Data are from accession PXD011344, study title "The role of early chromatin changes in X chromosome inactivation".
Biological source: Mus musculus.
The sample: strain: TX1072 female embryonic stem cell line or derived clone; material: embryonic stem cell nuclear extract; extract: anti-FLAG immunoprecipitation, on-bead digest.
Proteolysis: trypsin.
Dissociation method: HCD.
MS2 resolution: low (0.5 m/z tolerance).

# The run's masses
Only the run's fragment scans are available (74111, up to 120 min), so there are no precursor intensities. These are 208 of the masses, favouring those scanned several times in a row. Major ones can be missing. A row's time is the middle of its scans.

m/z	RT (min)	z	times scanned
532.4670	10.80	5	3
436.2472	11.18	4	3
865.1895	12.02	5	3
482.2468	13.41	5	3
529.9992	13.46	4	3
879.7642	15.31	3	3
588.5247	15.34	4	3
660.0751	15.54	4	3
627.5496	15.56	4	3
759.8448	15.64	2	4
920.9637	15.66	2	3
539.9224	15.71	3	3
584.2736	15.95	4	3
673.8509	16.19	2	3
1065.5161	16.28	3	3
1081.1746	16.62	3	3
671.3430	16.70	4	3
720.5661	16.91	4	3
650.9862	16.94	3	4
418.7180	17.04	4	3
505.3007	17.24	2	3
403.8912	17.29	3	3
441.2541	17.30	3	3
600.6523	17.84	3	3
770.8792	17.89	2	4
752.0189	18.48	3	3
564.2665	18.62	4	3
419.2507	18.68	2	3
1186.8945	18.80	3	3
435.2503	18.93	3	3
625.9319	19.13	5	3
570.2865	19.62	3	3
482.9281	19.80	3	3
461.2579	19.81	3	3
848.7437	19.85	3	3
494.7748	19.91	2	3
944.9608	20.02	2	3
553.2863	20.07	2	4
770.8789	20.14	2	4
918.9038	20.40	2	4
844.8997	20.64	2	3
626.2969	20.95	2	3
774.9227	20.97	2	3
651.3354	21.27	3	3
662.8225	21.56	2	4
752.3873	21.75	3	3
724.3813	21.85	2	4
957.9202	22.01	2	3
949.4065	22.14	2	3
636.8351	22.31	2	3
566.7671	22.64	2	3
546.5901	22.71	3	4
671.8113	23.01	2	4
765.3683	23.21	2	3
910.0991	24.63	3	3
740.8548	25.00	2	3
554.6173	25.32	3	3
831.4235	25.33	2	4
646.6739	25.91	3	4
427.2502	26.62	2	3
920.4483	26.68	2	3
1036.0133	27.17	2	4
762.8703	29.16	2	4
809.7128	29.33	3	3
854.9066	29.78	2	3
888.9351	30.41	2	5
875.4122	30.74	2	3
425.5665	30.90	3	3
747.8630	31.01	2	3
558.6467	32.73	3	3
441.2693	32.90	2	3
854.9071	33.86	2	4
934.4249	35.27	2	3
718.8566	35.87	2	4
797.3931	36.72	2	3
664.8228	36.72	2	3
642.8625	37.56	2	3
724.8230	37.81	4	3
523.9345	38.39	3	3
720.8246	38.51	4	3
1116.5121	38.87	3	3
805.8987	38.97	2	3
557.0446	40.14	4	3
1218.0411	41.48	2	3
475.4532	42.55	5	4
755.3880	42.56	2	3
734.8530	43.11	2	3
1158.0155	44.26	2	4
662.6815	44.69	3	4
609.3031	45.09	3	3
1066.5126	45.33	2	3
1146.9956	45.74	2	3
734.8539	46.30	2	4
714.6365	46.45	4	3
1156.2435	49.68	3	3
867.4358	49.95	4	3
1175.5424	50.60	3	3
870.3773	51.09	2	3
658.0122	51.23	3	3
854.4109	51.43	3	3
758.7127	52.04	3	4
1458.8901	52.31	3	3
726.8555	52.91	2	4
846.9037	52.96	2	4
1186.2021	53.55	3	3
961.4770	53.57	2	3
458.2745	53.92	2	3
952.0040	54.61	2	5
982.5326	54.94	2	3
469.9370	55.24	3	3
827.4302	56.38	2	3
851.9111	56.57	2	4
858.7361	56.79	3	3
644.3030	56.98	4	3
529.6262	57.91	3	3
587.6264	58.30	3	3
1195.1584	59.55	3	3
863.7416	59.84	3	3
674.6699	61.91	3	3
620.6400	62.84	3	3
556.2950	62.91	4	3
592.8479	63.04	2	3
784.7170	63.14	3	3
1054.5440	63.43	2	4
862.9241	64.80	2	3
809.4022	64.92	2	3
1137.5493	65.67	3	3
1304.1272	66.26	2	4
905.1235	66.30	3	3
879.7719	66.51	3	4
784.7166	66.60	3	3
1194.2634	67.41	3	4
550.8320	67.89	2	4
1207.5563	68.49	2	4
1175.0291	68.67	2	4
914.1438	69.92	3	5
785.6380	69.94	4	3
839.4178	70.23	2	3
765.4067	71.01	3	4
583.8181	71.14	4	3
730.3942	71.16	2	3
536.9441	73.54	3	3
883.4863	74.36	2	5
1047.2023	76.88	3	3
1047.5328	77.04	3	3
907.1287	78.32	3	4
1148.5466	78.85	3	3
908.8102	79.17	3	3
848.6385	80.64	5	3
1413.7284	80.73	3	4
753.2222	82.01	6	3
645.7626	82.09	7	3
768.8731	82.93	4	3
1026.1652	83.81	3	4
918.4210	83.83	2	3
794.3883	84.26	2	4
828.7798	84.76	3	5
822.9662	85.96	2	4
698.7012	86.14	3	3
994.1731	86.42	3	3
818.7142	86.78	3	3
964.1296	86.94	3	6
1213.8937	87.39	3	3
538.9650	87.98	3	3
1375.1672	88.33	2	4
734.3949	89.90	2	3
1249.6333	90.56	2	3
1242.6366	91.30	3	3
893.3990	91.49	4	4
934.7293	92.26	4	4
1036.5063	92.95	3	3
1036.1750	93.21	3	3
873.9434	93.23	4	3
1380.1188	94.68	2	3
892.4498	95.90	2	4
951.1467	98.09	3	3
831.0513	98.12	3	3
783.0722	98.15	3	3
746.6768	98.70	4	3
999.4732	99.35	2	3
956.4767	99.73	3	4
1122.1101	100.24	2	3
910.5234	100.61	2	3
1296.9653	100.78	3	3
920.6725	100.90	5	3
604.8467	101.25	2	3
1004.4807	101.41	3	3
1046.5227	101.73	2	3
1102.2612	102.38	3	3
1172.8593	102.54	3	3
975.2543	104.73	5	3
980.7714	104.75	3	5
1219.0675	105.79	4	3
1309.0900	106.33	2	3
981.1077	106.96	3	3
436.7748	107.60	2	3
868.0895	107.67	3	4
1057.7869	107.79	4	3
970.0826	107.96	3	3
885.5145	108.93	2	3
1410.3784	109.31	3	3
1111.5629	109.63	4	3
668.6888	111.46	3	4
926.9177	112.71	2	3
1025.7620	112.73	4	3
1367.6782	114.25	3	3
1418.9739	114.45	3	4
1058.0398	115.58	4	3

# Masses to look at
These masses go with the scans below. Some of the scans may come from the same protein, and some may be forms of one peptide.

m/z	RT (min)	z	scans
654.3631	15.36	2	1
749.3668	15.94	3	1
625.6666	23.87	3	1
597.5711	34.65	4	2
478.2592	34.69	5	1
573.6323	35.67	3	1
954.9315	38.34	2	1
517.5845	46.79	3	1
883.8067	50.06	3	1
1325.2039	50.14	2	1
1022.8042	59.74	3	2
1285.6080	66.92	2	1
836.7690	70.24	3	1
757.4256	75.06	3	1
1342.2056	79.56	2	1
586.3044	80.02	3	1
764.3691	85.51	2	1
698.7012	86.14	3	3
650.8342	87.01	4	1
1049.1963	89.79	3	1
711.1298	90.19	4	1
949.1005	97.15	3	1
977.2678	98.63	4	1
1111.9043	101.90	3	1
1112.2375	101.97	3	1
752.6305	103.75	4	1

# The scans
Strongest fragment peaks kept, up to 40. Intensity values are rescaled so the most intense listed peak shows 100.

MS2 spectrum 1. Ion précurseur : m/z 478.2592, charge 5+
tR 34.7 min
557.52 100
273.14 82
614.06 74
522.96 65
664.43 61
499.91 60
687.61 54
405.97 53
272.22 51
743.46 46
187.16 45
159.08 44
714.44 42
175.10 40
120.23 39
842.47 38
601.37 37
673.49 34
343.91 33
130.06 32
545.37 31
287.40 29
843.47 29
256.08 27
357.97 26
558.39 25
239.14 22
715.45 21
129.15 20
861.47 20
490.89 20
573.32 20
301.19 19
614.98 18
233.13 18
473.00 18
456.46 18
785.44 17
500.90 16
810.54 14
Peak labels: 557.52 is y9^2+, 273.14 is a2, 614.06 is y10^2+, 664.43 is y16^3+, 499.91 is y8^2+, 687.61 is y11^2+, 405.97 is y6^2+, 159.08 is imm. W, 175.10 is y1, 120.23 is imm. F, 673.49 is y5, 545.37 is y4, 301.19 is b2, 456.46 is y7^2+, 810.54 is y6
What it could be:
- NWPSRPYLFLDSTHKELKR (99%)

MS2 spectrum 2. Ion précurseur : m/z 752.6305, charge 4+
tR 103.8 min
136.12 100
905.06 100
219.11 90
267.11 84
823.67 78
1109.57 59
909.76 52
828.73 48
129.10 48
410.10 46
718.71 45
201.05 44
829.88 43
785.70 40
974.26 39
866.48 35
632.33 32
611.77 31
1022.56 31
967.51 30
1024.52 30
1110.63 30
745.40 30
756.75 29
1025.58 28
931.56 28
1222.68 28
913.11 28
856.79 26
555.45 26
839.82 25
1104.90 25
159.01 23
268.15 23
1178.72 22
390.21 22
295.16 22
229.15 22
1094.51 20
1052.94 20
Peak labels: 136.12 is imm. Y, 905.06 is y24^3+, 267.11 is a2, 823.67 is y15^2+, 1109.57 is y9, 909.76 is y17^2+, 828.73 is y22^3+, 410.10 is b3, 718.71 is y13^2+, 866.48 is y23^3+, 632.33 is y5, 611.77 is y10^2+, 1022.56 is y8, 1110.63 is y9 M+1, 745.40 is y6, 1222.68 is y10, 555.45 is y9^2+, 1104.90 is y20^2+, 390.21 is y3, 295.16 is b2
What it could be:
- YMDIEFDFKGDPLGGVISNYLLEKSR picked at isotope +1 (99%)

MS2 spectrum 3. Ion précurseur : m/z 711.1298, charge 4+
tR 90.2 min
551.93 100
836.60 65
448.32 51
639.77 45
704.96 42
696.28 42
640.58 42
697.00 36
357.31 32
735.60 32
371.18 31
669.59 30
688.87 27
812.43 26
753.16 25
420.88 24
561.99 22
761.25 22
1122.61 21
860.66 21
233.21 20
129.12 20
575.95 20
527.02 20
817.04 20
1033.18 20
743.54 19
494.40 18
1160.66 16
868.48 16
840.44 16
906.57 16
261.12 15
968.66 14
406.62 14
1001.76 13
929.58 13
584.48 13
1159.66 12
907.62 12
Peak labels: 639.77 is b10^2+, 696.28 is b11^2+, 371.18 is b6^2+, 669.59 is y12^2+, 812.43 is a7, 753.16 is b12^2+, 420.88 is b7^2+, 561.99 is y9^2+, 1122.61 is y9, 860.66 is b15^2+, 129.12 is y1-H2O, 575.95 is b9^2+, 1033.18 is b18^2+, 494.40 is b8^2+, 840.44 is b7, 906.57 is y7, 968.66 is b17^2+, 1001.76 is y17^2+
What it could be:
- GERNFHVFYQLLSGASEELLYKLK (90%)

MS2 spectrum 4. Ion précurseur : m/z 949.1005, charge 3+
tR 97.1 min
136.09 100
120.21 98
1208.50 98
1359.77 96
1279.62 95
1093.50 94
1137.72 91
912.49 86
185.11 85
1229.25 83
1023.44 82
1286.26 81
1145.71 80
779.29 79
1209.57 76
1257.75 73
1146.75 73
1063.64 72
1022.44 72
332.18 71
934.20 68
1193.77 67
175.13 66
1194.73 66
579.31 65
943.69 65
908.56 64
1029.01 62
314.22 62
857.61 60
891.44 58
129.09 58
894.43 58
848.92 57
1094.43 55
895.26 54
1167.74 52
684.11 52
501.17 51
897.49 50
Peak labels: nothing assigned
What it could be: no confident match

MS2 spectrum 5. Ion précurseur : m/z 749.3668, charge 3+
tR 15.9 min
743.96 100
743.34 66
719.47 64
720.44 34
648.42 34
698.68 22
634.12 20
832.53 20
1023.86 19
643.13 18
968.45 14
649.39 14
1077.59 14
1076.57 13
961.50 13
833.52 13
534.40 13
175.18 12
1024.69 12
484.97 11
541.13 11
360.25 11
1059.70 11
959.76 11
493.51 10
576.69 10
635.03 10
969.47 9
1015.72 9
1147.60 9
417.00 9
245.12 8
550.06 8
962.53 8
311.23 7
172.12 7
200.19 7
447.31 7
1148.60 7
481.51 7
Peak labels: 743.34 is precursor-H2O^3+, 719.47 is y6, 720.44 is y6 M+1, 648.42 is y5, 649.39 is y5 M+1, 1076.57 is y9, 175.18 is y1, 360.25 is y6^2+, 1059.70 is y19^2+, 1147.60 is y10, 245.12 is y2-NH3, 1148.60 is y10 M+1
What it could be:
- QSWLQEQAAGATQQAEKESR (90%)

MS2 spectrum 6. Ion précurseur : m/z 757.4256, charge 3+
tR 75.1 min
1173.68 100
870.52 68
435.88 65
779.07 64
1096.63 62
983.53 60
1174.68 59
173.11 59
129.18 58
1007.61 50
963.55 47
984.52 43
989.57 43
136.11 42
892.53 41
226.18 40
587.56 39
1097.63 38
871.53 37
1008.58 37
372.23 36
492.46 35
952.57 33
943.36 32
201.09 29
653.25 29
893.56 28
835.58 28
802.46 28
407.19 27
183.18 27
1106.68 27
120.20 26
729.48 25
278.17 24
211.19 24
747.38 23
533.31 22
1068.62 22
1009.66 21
Peak labels: nothing assigned
What it could be: not identified

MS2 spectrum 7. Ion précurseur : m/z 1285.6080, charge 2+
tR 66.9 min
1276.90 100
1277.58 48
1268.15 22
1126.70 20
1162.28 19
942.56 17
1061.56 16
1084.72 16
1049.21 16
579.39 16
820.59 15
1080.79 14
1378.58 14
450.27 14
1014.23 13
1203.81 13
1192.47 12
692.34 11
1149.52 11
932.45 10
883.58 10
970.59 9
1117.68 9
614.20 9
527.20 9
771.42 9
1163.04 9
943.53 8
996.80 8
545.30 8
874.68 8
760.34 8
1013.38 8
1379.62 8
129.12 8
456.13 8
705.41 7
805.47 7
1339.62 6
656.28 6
Peak labels: 1276.90 is precursor-H2O^2+, 1277.58 is precursor-NH3^2+, 1126.70 is b21^2+ or y10-H2O, 1162.28 is b22^2+, 942.56 is y8, 1061.56 is b11-H2O, 1084.72 is y20^2+, 1049.21 is y19^2+, 579.39 is y5, 1378.58 is y12, 450.27 is y4, 1192.47 is b12, 692.34 is y6, 1149.52 is y21^2+, 932.45 is b10, 883.58 is b17^2+, 614.20 is b7-H2O, 527.20 is b6-H2O, 943.53 is y8 M+1, 996.80 is b19^2+, 545.30 is b6, 760.34 is b8, 1379.62 is y12 M+1, 129.12 is y1-H2O, 456.13 is b5-H2O, 805.47 is y7, 1339.62 is b13
What it could be:
- EGSEAASKGDFLFSSDHLIEMATK (99%)

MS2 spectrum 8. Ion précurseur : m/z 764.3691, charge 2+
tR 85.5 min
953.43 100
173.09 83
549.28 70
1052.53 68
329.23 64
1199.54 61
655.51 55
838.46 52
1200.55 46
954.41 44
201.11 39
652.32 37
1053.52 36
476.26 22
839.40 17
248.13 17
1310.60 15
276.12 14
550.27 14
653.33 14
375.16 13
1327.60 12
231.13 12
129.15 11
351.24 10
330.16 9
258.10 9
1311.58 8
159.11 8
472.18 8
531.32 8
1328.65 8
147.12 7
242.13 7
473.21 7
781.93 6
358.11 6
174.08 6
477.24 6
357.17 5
Peak labels: 953.43 is y8, 173.09 is a2, 549.28 is y5, 1052.53 is y9, 329.23 is b3, 1199.54 is y10, 655.51 is y11-H2O^2+, 838.46 is y7, 1200.55 is y10 M+1, 954.41 is y8 M+1, 201.11 is b2, 652.32 is y6, 1053.52 is y9 M+1, 476.26 is b4, 839.40 is y7 M+1, 1310.60 is y11-NH3, 276.12 is y2-H2O, 550.27 is y5 M+1, 653.33 is y6 M+1, 1327.60 is y11, 129.15 is y1-H2O, 351.24 is y3, 1311.58 is y11-NH3 M+1, 159.11 is imm. W, 531.32 is y5-H2O, 1328.65 is y11 M+1, 147.12 is y1
What it could be:
- SIQFVDWCPTGFK (99%)

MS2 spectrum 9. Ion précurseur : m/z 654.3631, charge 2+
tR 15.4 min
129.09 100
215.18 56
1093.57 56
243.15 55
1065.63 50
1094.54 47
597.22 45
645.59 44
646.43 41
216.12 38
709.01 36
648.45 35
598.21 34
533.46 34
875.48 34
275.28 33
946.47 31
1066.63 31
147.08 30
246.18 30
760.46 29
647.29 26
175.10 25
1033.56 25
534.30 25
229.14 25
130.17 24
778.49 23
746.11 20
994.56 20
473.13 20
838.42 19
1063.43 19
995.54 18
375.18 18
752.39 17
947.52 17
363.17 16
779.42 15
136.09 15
Peak labels: 129.09 is y1-H2O, 215.18 is a2, 243.15 is b2, 1065.63 is y9, 645.59 is precursor-H2O^2+, 533.46 is y9^2+, 275.28 is y2, 1066.63 is y9 M+1, 147.08 is y1, 760.46 is y6-H2O, 1033.56 is b9, 778.49 is y6, 994.56 is y8, 779.42 is y6 M+1
What it could be:
- LEASELFKDKK (99%)

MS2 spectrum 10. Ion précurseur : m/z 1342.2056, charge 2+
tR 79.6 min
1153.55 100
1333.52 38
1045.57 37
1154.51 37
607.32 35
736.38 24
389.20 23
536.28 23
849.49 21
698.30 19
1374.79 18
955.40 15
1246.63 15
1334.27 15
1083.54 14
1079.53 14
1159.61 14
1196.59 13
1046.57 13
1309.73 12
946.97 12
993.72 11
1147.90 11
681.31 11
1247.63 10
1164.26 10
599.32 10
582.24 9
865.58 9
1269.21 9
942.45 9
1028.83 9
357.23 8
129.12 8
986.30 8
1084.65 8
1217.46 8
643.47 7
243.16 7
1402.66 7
Peak labels: 1333.52 is precursor-H2O^2+, 1045.57 is y10, 607.32 is y6, 736.38 is y7, 389.20 is y4, 536.28 is y5, 849.49 is y8, 698.30 is b7, 1374.79 is y13, 955.40 is b9, 1246.63 is y12, 1083.54 is b10, 1159.61 is y11, 1196.59 is b11, 1046.57 is y10 M+1, 1309.73 is b12, 993.72 is y18^2+, 681.31 is b7-NH3, 1247.63 is y12 M+1, 1164.26 is y21^2+, 599.32 is b6, 582.24 is b6-NH3, 1269.21 is b24^2+ or y23-H2O^2+, 357.23 is b4, 1084.65 is b10 M+1
What it could be:
- GAEVNQVKEQLLQSNPVLEAFGNAK (99%)

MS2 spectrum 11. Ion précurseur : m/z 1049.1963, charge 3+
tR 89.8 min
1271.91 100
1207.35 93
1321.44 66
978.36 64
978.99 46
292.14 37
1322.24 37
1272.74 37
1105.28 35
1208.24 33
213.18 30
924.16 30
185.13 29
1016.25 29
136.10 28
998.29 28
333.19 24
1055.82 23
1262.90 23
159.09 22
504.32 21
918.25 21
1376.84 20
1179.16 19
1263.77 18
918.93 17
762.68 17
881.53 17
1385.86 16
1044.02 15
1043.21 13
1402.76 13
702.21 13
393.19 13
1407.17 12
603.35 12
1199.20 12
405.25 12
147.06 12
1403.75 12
Peak labels: 1271.91 is y21^2+, 1207.35 is y20^2+, 1321.44 is y22^2+, 978.36 is y8, 1105.28 is y18^2+, 213.18 is b2, 924.16 is y23^3+, 185.13 is a2, 1016.25 is y25^3+, 136.10 is imm. Y, 333.19 is y2, 1055.82 is y17^2+, 159.09 is imm. W, 504.32 is b4, 1376.84 is y23-H2O^2+ or b12-NH3, 1179.16 is y19^2+, 762.68 is y12^2+, 881.53 is y22^3+, 1385.86 is y23^2+, 1043.21 is precursor-H2O^3+, 1407.17 is b24^2+, 603.35 is b5, 147.06 is y1
What it could be:
- VLYQVEGFVDKN[Deamidated]NDLLYRDLSQAMWK (30%)
- VLYQVEGFVDKNN[Deamidated]DLLYRDLSQAMWK (30%)
- VLYQVEGFVDKNNDLLYRDLSQ[Deamidated]AMWK (25%)
The doubt is over which residue is modified.

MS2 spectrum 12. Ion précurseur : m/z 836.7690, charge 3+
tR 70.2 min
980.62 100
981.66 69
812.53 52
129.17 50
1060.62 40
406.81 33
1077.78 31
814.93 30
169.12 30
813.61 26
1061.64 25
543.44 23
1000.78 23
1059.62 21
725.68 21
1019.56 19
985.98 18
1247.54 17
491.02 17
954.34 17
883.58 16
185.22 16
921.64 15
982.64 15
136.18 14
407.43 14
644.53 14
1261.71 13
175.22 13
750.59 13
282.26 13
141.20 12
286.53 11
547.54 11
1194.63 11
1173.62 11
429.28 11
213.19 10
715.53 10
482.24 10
Peak labels: 980.62 is y10, 981.66 is y10 M+1, 812.53 is y8, 129.17 is y1-H2O, 406.81 is y8^2+, 543.44 is y5, 1247.54 is b11, 491.02 is y10^2+, 883.58 is y9, 1261.71 is y13, 547.54 is y11^2+, 429.28 is y4-NH3, 715.53 is y7
What it could be:
- FAKMPDEPMEAPALPAPTAPIVSK (90%)

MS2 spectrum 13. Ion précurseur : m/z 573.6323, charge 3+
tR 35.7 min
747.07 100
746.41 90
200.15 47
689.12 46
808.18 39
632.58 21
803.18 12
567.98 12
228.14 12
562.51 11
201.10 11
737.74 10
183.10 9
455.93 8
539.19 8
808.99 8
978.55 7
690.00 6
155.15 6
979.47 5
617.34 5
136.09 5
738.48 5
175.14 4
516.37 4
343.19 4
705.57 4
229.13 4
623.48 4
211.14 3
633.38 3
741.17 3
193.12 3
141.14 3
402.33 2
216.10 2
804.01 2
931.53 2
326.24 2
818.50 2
Peak labels: 746.41 is y12^2+, 200.15 is a2, 689.12 is y11^2+, 632.58 is y10^2+, 803.18 is y13^2+, 228.14 is b2, 737.74 is y12-H2O^2+ or y12-NH3^2+, 978.55 is y8, 979.47 is y8 M+1, 617.34 is y5, 136.09 is imm. Y, 175.14 is y1, 516.37 is y4, 343.19 is b3, 623.48 is y10-H2O^2+, 211.14 is b2-NH3, 402.33 is y3
What it could be:
- NLDIERPTYTNLNR (99%)

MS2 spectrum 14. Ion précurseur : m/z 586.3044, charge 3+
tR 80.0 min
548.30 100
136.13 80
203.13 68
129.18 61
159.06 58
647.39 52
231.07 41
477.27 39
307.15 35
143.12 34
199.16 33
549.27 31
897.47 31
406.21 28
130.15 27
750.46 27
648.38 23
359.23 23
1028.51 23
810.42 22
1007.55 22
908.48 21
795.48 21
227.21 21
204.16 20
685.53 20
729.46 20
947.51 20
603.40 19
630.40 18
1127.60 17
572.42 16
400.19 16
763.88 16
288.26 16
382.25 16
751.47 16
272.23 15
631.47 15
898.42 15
Peak labels: 548.30 is y6, 136.13 is imm. Y, 203.13 is a2, 129.18 is y1-H2O, 647.39 is y7, 231.07 is b2, 477.27 is y5, 307.15 is y3, 549.27 is y6 M+1, 897.47 is y9, 406.21 is y4, 648.38 is y7 M+1, 1028.51 is y10, 810.42 is y8, 204.16 is y2, 729.46 is b7, 947.51 is b9, 630.40 is b6, 1127.60 is y11, 763.88 is y15^2+, 898.42 is y9 M+1
What it could be:
- TEASKLVMSYVAAVCGK (99%)

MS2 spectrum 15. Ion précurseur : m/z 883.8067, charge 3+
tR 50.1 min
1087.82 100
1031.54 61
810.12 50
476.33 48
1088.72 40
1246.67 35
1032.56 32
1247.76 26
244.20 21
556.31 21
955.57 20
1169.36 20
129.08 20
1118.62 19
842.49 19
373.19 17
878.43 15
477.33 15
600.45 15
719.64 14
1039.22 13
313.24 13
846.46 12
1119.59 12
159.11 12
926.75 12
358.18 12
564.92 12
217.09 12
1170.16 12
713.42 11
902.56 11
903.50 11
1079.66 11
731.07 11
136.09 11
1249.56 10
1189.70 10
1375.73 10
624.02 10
Peak labels: 1087.82 is y20^2+, 1031.54 is b10, 810.12 is y14^2+, 476.33 is b4, 1246.67 is y11, 1032.56 is b10 M+1, 1247.76 is y11 M+1, 244.20 is y2, 556.31 is b5-NH3, 955.57 is y8, 1169.36 is y21^2+, 129.08 is y1-H2O, 1118.62 is y9, 842.49 is y7, 477.33 is b4 M+1, 600.45 is y5, 1039.22 is y19^2+, 313.24 is b3, 846.46 is b8, 1119.59 is y9 M+1, 358.18 is y3, 564.92 is b11^2+, 713.42 is y6, 902.56 is y16^2+, 731.07 is b14^2+, 136.09 is imm. Y, 1189.70 is y10, 624.02 is y11^2+
What it could be:
- KALYPSSVGQPFQGAYLEINKNPK (99%)

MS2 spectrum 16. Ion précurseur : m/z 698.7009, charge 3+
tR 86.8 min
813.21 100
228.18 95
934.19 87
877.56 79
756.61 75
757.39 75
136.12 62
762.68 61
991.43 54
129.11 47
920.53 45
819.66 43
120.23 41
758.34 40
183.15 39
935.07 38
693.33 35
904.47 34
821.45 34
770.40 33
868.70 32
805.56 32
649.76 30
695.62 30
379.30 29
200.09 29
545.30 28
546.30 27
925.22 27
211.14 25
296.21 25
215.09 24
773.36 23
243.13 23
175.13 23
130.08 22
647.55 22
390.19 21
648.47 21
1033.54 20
Peak labels: 813.21 is y13^2+, 228.18 is b2, 934.19 is y15^2+, 877.56 is y14^2+, 756.61 is y12^2+, 991.43 is y16^2+, 129.11 is y1-H2O, 920.53 is y7, 120.23 is imm. F, 693.33 is y5, 821.45 is y6, 200.09 is a2, 925.22 is y15-H2O^2+, 211.14 is b2-NH3, 390.19 is y3, 1033.54 is y8
What it could be:
- LNIEISDEFLVQFRQDK (99%)

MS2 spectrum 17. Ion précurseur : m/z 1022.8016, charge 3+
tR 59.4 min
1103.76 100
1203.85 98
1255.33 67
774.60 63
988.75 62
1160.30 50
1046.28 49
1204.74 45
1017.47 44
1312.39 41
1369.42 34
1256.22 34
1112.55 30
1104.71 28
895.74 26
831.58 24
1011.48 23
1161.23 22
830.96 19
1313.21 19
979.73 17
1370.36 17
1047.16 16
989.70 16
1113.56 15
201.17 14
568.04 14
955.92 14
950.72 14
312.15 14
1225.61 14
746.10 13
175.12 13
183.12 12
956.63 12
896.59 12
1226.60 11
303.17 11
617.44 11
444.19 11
Peak labels: 979.73 is y28^3+, 201.17 is y2-NH3, 1225.61 is y12-H2O, 1226.60 is y12-H2O M+1
What it could be:
- EMRPM[Oxidation]ASTALPSDCRCGDASCRHSGVLAK picked at isotope +1 (25%)
- EM[Oxidation]RPMASTALPSDCRCGDASCRHSGVLAK picked at isotope +1 (25%)
The doubt is over which residue is modified.

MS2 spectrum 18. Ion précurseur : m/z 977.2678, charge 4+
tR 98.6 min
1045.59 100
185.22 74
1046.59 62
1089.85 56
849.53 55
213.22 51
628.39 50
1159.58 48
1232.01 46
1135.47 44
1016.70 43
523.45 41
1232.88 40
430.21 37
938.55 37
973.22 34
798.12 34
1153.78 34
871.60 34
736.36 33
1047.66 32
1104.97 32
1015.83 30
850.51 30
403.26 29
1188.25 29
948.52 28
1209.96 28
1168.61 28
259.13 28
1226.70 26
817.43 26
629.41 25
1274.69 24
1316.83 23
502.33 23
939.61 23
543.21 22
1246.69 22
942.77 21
Peak labels: 1045.59 is y10, 185.22 is a2, 1046.59 is y10 M+1, 849.53 is y8, 213.22 is b2, 1159.58 is y11, 1232.01 is y35^3+, 523.45 is y10^2+, 736.36 is y7, 1104.97 is y32^3+, 850.51 is y8 M+1, 403.26 is a4, 1188.25 is y34^3+, 948.52 is y9, 1209.96 is b23^2+, 817.43 is b8-H2O, 1246.69 is y12
What it could be:
- LVMSYVAAVCGKGAEVNQVKEQLLQSNPVLEAFGNAK picked at isotope +1 (75%)
- LVMSYVAAVCGKGAEVN[Deamidated]QVKEQLLQSNPVLEAFGNAK (10%)
The extra dalton could be deamidation or an isotope peak.

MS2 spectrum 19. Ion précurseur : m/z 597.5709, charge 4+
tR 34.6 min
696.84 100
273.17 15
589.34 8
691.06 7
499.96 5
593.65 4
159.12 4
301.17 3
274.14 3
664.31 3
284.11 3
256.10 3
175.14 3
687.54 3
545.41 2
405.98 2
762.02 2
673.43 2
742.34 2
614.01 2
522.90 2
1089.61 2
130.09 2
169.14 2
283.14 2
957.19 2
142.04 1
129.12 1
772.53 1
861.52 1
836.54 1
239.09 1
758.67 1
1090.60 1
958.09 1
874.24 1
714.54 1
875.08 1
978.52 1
Same neutral mass as scan 1, at another charge and at about the same time. Shared peaks include that scan's y1, y4, y5, y6^2+, y8^2+, y10^2+, y11^2+ and y16^3+.
Peak labels: 696.84 is y17^3+, 273.17 is a2 or y4^2+, 499.96 is y8^2+, 159.12 is imm. W, 301.17 is b2, 664.31 is y16^3+, 284.11 is b2-NH3, 175.14 is y1, 687.54 is y11^2+, 545.41 is y4, 405.98 is y6^2+, 673.43 is y5, 614.01 is y10^2+
What it could be:
- NWPSRPYLFLDSTHKELKR (99%)

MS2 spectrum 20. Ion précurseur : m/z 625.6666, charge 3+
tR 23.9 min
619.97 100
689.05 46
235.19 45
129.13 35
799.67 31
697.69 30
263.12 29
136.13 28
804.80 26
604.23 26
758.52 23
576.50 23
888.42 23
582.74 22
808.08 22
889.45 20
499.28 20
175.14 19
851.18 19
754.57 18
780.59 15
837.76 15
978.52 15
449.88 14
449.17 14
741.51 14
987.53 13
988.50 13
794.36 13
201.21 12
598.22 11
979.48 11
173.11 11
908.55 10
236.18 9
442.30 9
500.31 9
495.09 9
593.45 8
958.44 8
Compared with scan 13, the neutral mass is about 156.10 Da heavier. The peaks in common include scan 13's y1, y8 and y11^2+. Moved by the same mass: scan 13's b3 to 499.28 (b4 here).
Peak labels: 619.97 is precursor-H2O^3+, 689.05 is y11^2+, 129.13 is a1, 136.13 is imm. Y, 499.28 is b4, 175.14 is y1, 851.18 is b14^2+ or y14-H2O^2+, 780.59 is y6, 978.52 is y8, 449.17 is b7^2+, 741.51 is b6, 979.48 is y8 M+1, 500.31 is b4 M+1
What it could be:
- RNLDIERPTYTNLNR (90%)

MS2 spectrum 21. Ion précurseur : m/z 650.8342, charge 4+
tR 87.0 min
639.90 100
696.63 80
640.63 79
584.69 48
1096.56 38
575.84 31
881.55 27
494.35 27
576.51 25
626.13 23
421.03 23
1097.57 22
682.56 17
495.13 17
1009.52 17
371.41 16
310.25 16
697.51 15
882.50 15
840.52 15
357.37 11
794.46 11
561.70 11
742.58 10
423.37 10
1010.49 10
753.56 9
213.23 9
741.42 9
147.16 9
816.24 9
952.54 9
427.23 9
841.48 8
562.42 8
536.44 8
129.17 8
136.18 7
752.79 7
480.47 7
Relative to scan 3, this peptide measures about 241.18 Da lighter. Recurring here: that scan's b6^2+, b7, b7^2+, b8^2+, b9^2+, b10^2+ and b11^2+. Shifted by that mass: scan 3's y9 to 881.55 (y7 here).
Peak labels: 639.90 is b10^2+, 696.63 is b11^2+, 1096.56 is y10, 575.84 is b9^2+, 881.55 is y7, 494.35 is b8^2+, 421.03 is b7^2+, 1097.57 is y10 M+1, 1009.52 is y9, 371.41 is b6^2+, 310.25 is y2, 882.50 is y7 M+1, 840.52 is b7, 794.46 is y6, 423.37 is y3, 1010.49 is y9 M+1, 741.42 is b6, 147.16 is y1, 952.54 is y8, 841.48 is b7 M+1, 536.44 is y4, 129.17 is y1-H2O, 136.18 is imm. Y
What it could be:
- GERNFHVFYQLLSGASEELLYK (99%)

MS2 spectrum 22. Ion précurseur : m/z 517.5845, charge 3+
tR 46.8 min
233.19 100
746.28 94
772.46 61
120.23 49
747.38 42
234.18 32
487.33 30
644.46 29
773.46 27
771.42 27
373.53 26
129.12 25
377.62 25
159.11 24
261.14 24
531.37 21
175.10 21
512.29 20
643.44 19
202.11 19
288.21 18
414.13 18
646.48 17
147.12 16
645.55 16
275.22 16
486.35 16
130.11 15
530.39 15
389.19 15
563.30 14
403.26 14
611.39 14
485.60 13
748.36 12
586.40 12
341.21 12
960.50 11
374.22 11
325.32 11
Peak labels: 233.19 is a2, 746.28 is y6, 120.23 is imm. F, 747.38 is y6 M+1, 373.53 is y6^2+, 261.14 is b2, 531.37 is y9^2+, 175.10 is y1, 512.29 is y4, 403.26 is b7^2+, 960.50 is y8, 325.32 is y5^2+
What it could be:
- FLNDTTLPHSCFR (99%)

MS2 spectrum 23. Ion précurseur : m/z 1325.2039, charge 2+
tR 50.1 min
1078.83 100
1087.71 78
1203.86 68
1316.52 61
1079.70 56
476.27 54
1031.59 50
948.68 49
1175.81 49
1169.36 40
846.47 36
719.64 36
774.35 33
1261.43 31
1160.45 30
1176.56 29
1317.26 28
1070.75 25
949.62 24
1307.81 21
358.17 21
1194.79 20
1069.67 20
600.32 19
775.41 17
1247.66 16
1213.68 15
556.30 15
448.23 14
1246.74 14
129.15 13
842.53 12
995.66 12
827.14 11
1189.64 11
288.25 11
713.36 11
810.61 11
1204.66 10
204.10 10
Same neutral mass as scan 15, at another charge and at about the same time. The peaks in common include that scan's y3, y5, y6, y7, y10, y11, y20^2+ and y21^2+.
Peak labels: 1087.71 is y20^2+, 1203.86 is b22^2+, 1316.52 is precursor-H2O^2+, 476.27 is b4, 1031.59 is b10, 1169.36 is y21^2+, 846.47 is b8, 1261.43 is y23^2+, 358.17 is y3, 600.32 is y5, 1247.66 is a12, 556.30 is b5-NH3, 448.23 is a4, 1246.74 is y11, 129.15 is y1-H2O, 842.53 is y7, 995.66 is y18^2+, 1189.64 is y10, 713.36 is y6
What it could be:
- KALYPSSVGQPFQGAYLEINKNPK (99%)

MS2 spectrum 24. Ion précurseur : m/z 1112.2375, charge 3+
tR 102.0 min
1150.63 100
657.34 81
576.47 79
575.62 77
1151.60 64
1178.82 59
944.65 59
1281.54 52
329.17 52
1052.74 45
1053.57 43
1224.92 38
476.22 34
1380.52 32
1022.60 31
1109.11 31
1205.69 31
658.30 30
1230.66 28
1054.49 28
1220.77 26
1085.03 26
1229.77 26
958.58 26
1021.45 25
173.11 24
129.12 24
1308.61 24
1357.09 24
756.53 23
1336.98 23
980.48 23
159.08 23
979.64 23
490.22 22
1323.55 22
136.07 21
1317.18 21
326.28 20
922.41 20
Peak labels: 1150.63 is y12, 657.34 is y7, 1151.60 is y12 M+1, 329.17 is b3, 1053.57 is y11, 476.22 is b4, 1380.52 is y26^2+, 658.30 is y7 M+1, 1054.49 is y11 M+1, 1220.77 is y24-H2O^2+, 1229.77 is y24^2+, 173.11 is a2, 129.12 is y1-H2O, 756.53 is y8, 159.08 is imm. W, 490.22 is b8^2+, 136.07 is imm. Y
What it could be:
- SIQFVDWCPTGFKVGINYQPPTVVPGGDLAK picked at isotope +1 (70%)
- SIQFVDWCPTGFKVGIN[Deamidated]YQPPTVVPGGDLAK (10%)
- SIQFVDWCPTGFKVGINYQ[Deamidated]PPTVVPGGDLAK (5%)

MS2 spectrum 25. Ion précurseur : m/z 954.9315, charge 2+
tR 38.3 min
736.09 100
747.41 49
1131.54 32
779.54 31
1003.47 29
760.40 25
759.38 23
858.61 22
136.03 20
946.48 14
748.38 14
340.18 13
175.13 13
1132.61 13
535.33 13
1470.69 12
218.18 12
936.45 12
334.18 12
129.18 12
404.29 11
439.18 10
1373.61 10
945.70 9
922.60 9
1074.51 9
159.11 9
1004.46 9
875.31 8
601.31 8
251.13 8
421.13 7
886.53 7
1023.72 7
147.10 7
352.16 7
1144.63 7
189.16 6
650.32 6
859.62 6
Peak labels: 736.09 is y15^2+, 747.41 is y6, 1131.54 is y11, 779.54 is y16^2+, 1003.47 is y9, 760.40 is b8-H2O, 136.03 is imm. Y, 946.48 is y8, 748.38 is y6 M+1, 1132.61 is y11 M+1, 535.33 is y4, 1470.69 is y15, 218.18 is y2, 334.18 is b3-H2O, 129.18 is y1-H2O, 404.29 is y3, 439.18 is b4, 1373.61 is y14, 1074.51 is y10, 159.11 is imm. W, 1004.46 is y9 M+1, 875.31 is y7, 421.13 is b4-H2O, 147.10 is y1, 352.16 is b3, 1144.63 is b13-H2O, 189.16 is b2
What it could be:
- TSYSPGGQGAGAQPDMWAK (99%)

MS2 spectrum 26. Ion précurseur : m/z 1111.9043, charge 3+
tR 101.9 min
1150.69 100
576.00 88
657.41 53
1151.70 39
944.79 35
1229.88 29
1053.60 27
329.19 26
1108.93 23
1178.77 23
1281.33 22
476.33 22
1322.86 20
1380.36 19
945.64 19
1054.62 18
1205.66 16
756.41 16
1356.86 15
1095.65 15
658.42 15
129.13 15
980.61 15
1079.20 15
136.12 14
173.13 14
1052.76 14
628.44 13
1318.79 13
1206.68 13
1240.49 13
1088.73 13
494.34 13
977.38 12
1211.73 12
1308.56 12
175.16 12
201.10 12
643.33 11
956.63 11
Relative to scan 8, the neutral mass is about 1805.97 Da heavier. The peaks in common include scan 8's b2, b3 and b4.
Peak labels: 1150.69 is y12, 576.00 is y12^2+, 657.41 is y7, 1151.70 is y12 M+1, 1229.88 is y24^2+, 1053.60 is y11, 329.19 is b3, 476.33 is b4, 1322.86 is y25^2+, 1380.36 is y26^2+, 1054.62 is y11 M+1, 756.41 is y8, 658.42 is y7 M+1, 129.13 is y1-H2O, 1079.20 is y21^2+, 136.12 is imm. Y, 173.13 is a2, 1240.49 is b22^2+, 977.38 is y19^2+, 201.10 is b2, 956.63 is y10
What it could be:
- SIQFVDWCPTGFKVGINYQPPTVVPGGDLAK (90%)

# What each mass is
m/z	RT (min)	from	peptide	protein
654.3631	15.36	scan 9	LEASELFKDKK	Myo1b
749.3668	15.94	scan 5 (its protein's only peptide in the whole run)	QSWLQEQAAGATQQAEKESR	Cep152 (rests on one peptide)
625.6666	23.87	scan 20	RNLDIERPTYTNLNR	Tuba1b (or a close relative)
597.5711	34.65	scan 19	NWPSRPYLFLDSTHKELKR	Myo1b
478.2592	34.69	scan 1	NWPSRPYLFLDSTHKELKR	Myo1b
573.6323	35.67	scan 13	NLDIERPTYTNLNR	Tuba1b (or a close relative)
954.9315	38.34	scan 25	TSYSPGGQGAGAQPDMWAK	Prickle2
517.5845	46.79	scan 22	FLNDTTLPHSCFR	Myo1b
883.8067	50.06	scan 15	KALYPSSVGQPFQGAYLEINKNPK	Myo1b
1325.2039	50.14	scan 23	KALYPSSVGQPFQGAYLEINKNPK	Myo1b
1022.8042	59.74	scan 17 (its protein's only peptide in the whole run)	EMRPM[Oxidation]ASTALPSDCRCGDASCRHSGVLAK picked at isotope +1 (only a guess)	Cep152, if the peptide is right (rests on one peptide)
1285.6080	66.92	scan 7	EGSEAASKGDFLFSSDHLIEMATK	Myo1b
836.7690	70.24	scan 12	FAKMPDEPMEAPALPAPTAPIVSK	Brd3
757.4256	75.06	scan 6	unknown	-
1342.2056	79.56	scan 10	GAEVNQVKEQLLQSNPVLEAFGNAK	Myo1b
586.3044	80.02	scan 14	TEASKLVMSYVAAVCGK	Myo1b (or a close relative)
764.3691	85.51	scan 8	SIQFVDWCPTGFK	Tuba1b (or a close relative)
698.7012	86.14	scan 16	LNIEISDEFLVQFRQDK	Myo1b
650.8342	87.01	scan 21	GERNFHVFYQLLSGASEELLYK	Myo1b
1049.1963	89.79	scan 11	VLYQVEGFVDKN[Deamidated]NDLLYRDLSQAMWK (site uncertain)	Myo1b
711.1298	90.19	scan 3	GERNFHVFYQLLSGASEELLYKLK	Myo1b
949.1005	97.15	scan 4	unknown	-
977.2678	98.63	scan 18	LVMSYVAAVCGKGAEVNQVKEQLLQSNPVLEAFGNAK picked at isotope +1 (uncertain)	Myo1b
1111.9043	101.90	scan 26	SIQFVDWCPTGFKVGINYQPPTVVPGGDLAK	Tuba1b (or a close relative)
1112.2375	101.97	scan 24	SIQFVDWCPTGFKVGINYQPPTVVPGGDLAK picked at isotope +1 (modification uncertain)	Tuba1b (or a close relative)
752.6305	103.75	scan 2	YMDIEFDFKGDPLGGVISNYLLEKSR picked at isotope +1	Myo1b

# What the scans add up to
- Scans 1, 2, 3, 7, 9, 10, 11, 14, 15, 16, 18, 19, 21, 22 and 23: 13 peptides of Unconventional myosin-Ib (Myo1b, P46735). These scans cover residues 115-156, 169-194, 201-224, 499-511, 519-544, 869-887, 913-946, 1024-1047 and 1060-1076 of its 1107 residues. 1 of the peptides could also come from a close relative.
- Scans 8, 13, 20, 24 and 26: 4 peptides of Tubulin alpha-1B chain (Tuba1b, P05213). These scans cover residues 215-229 and 340-370 of its 451 residues. Each could also come from a close relative.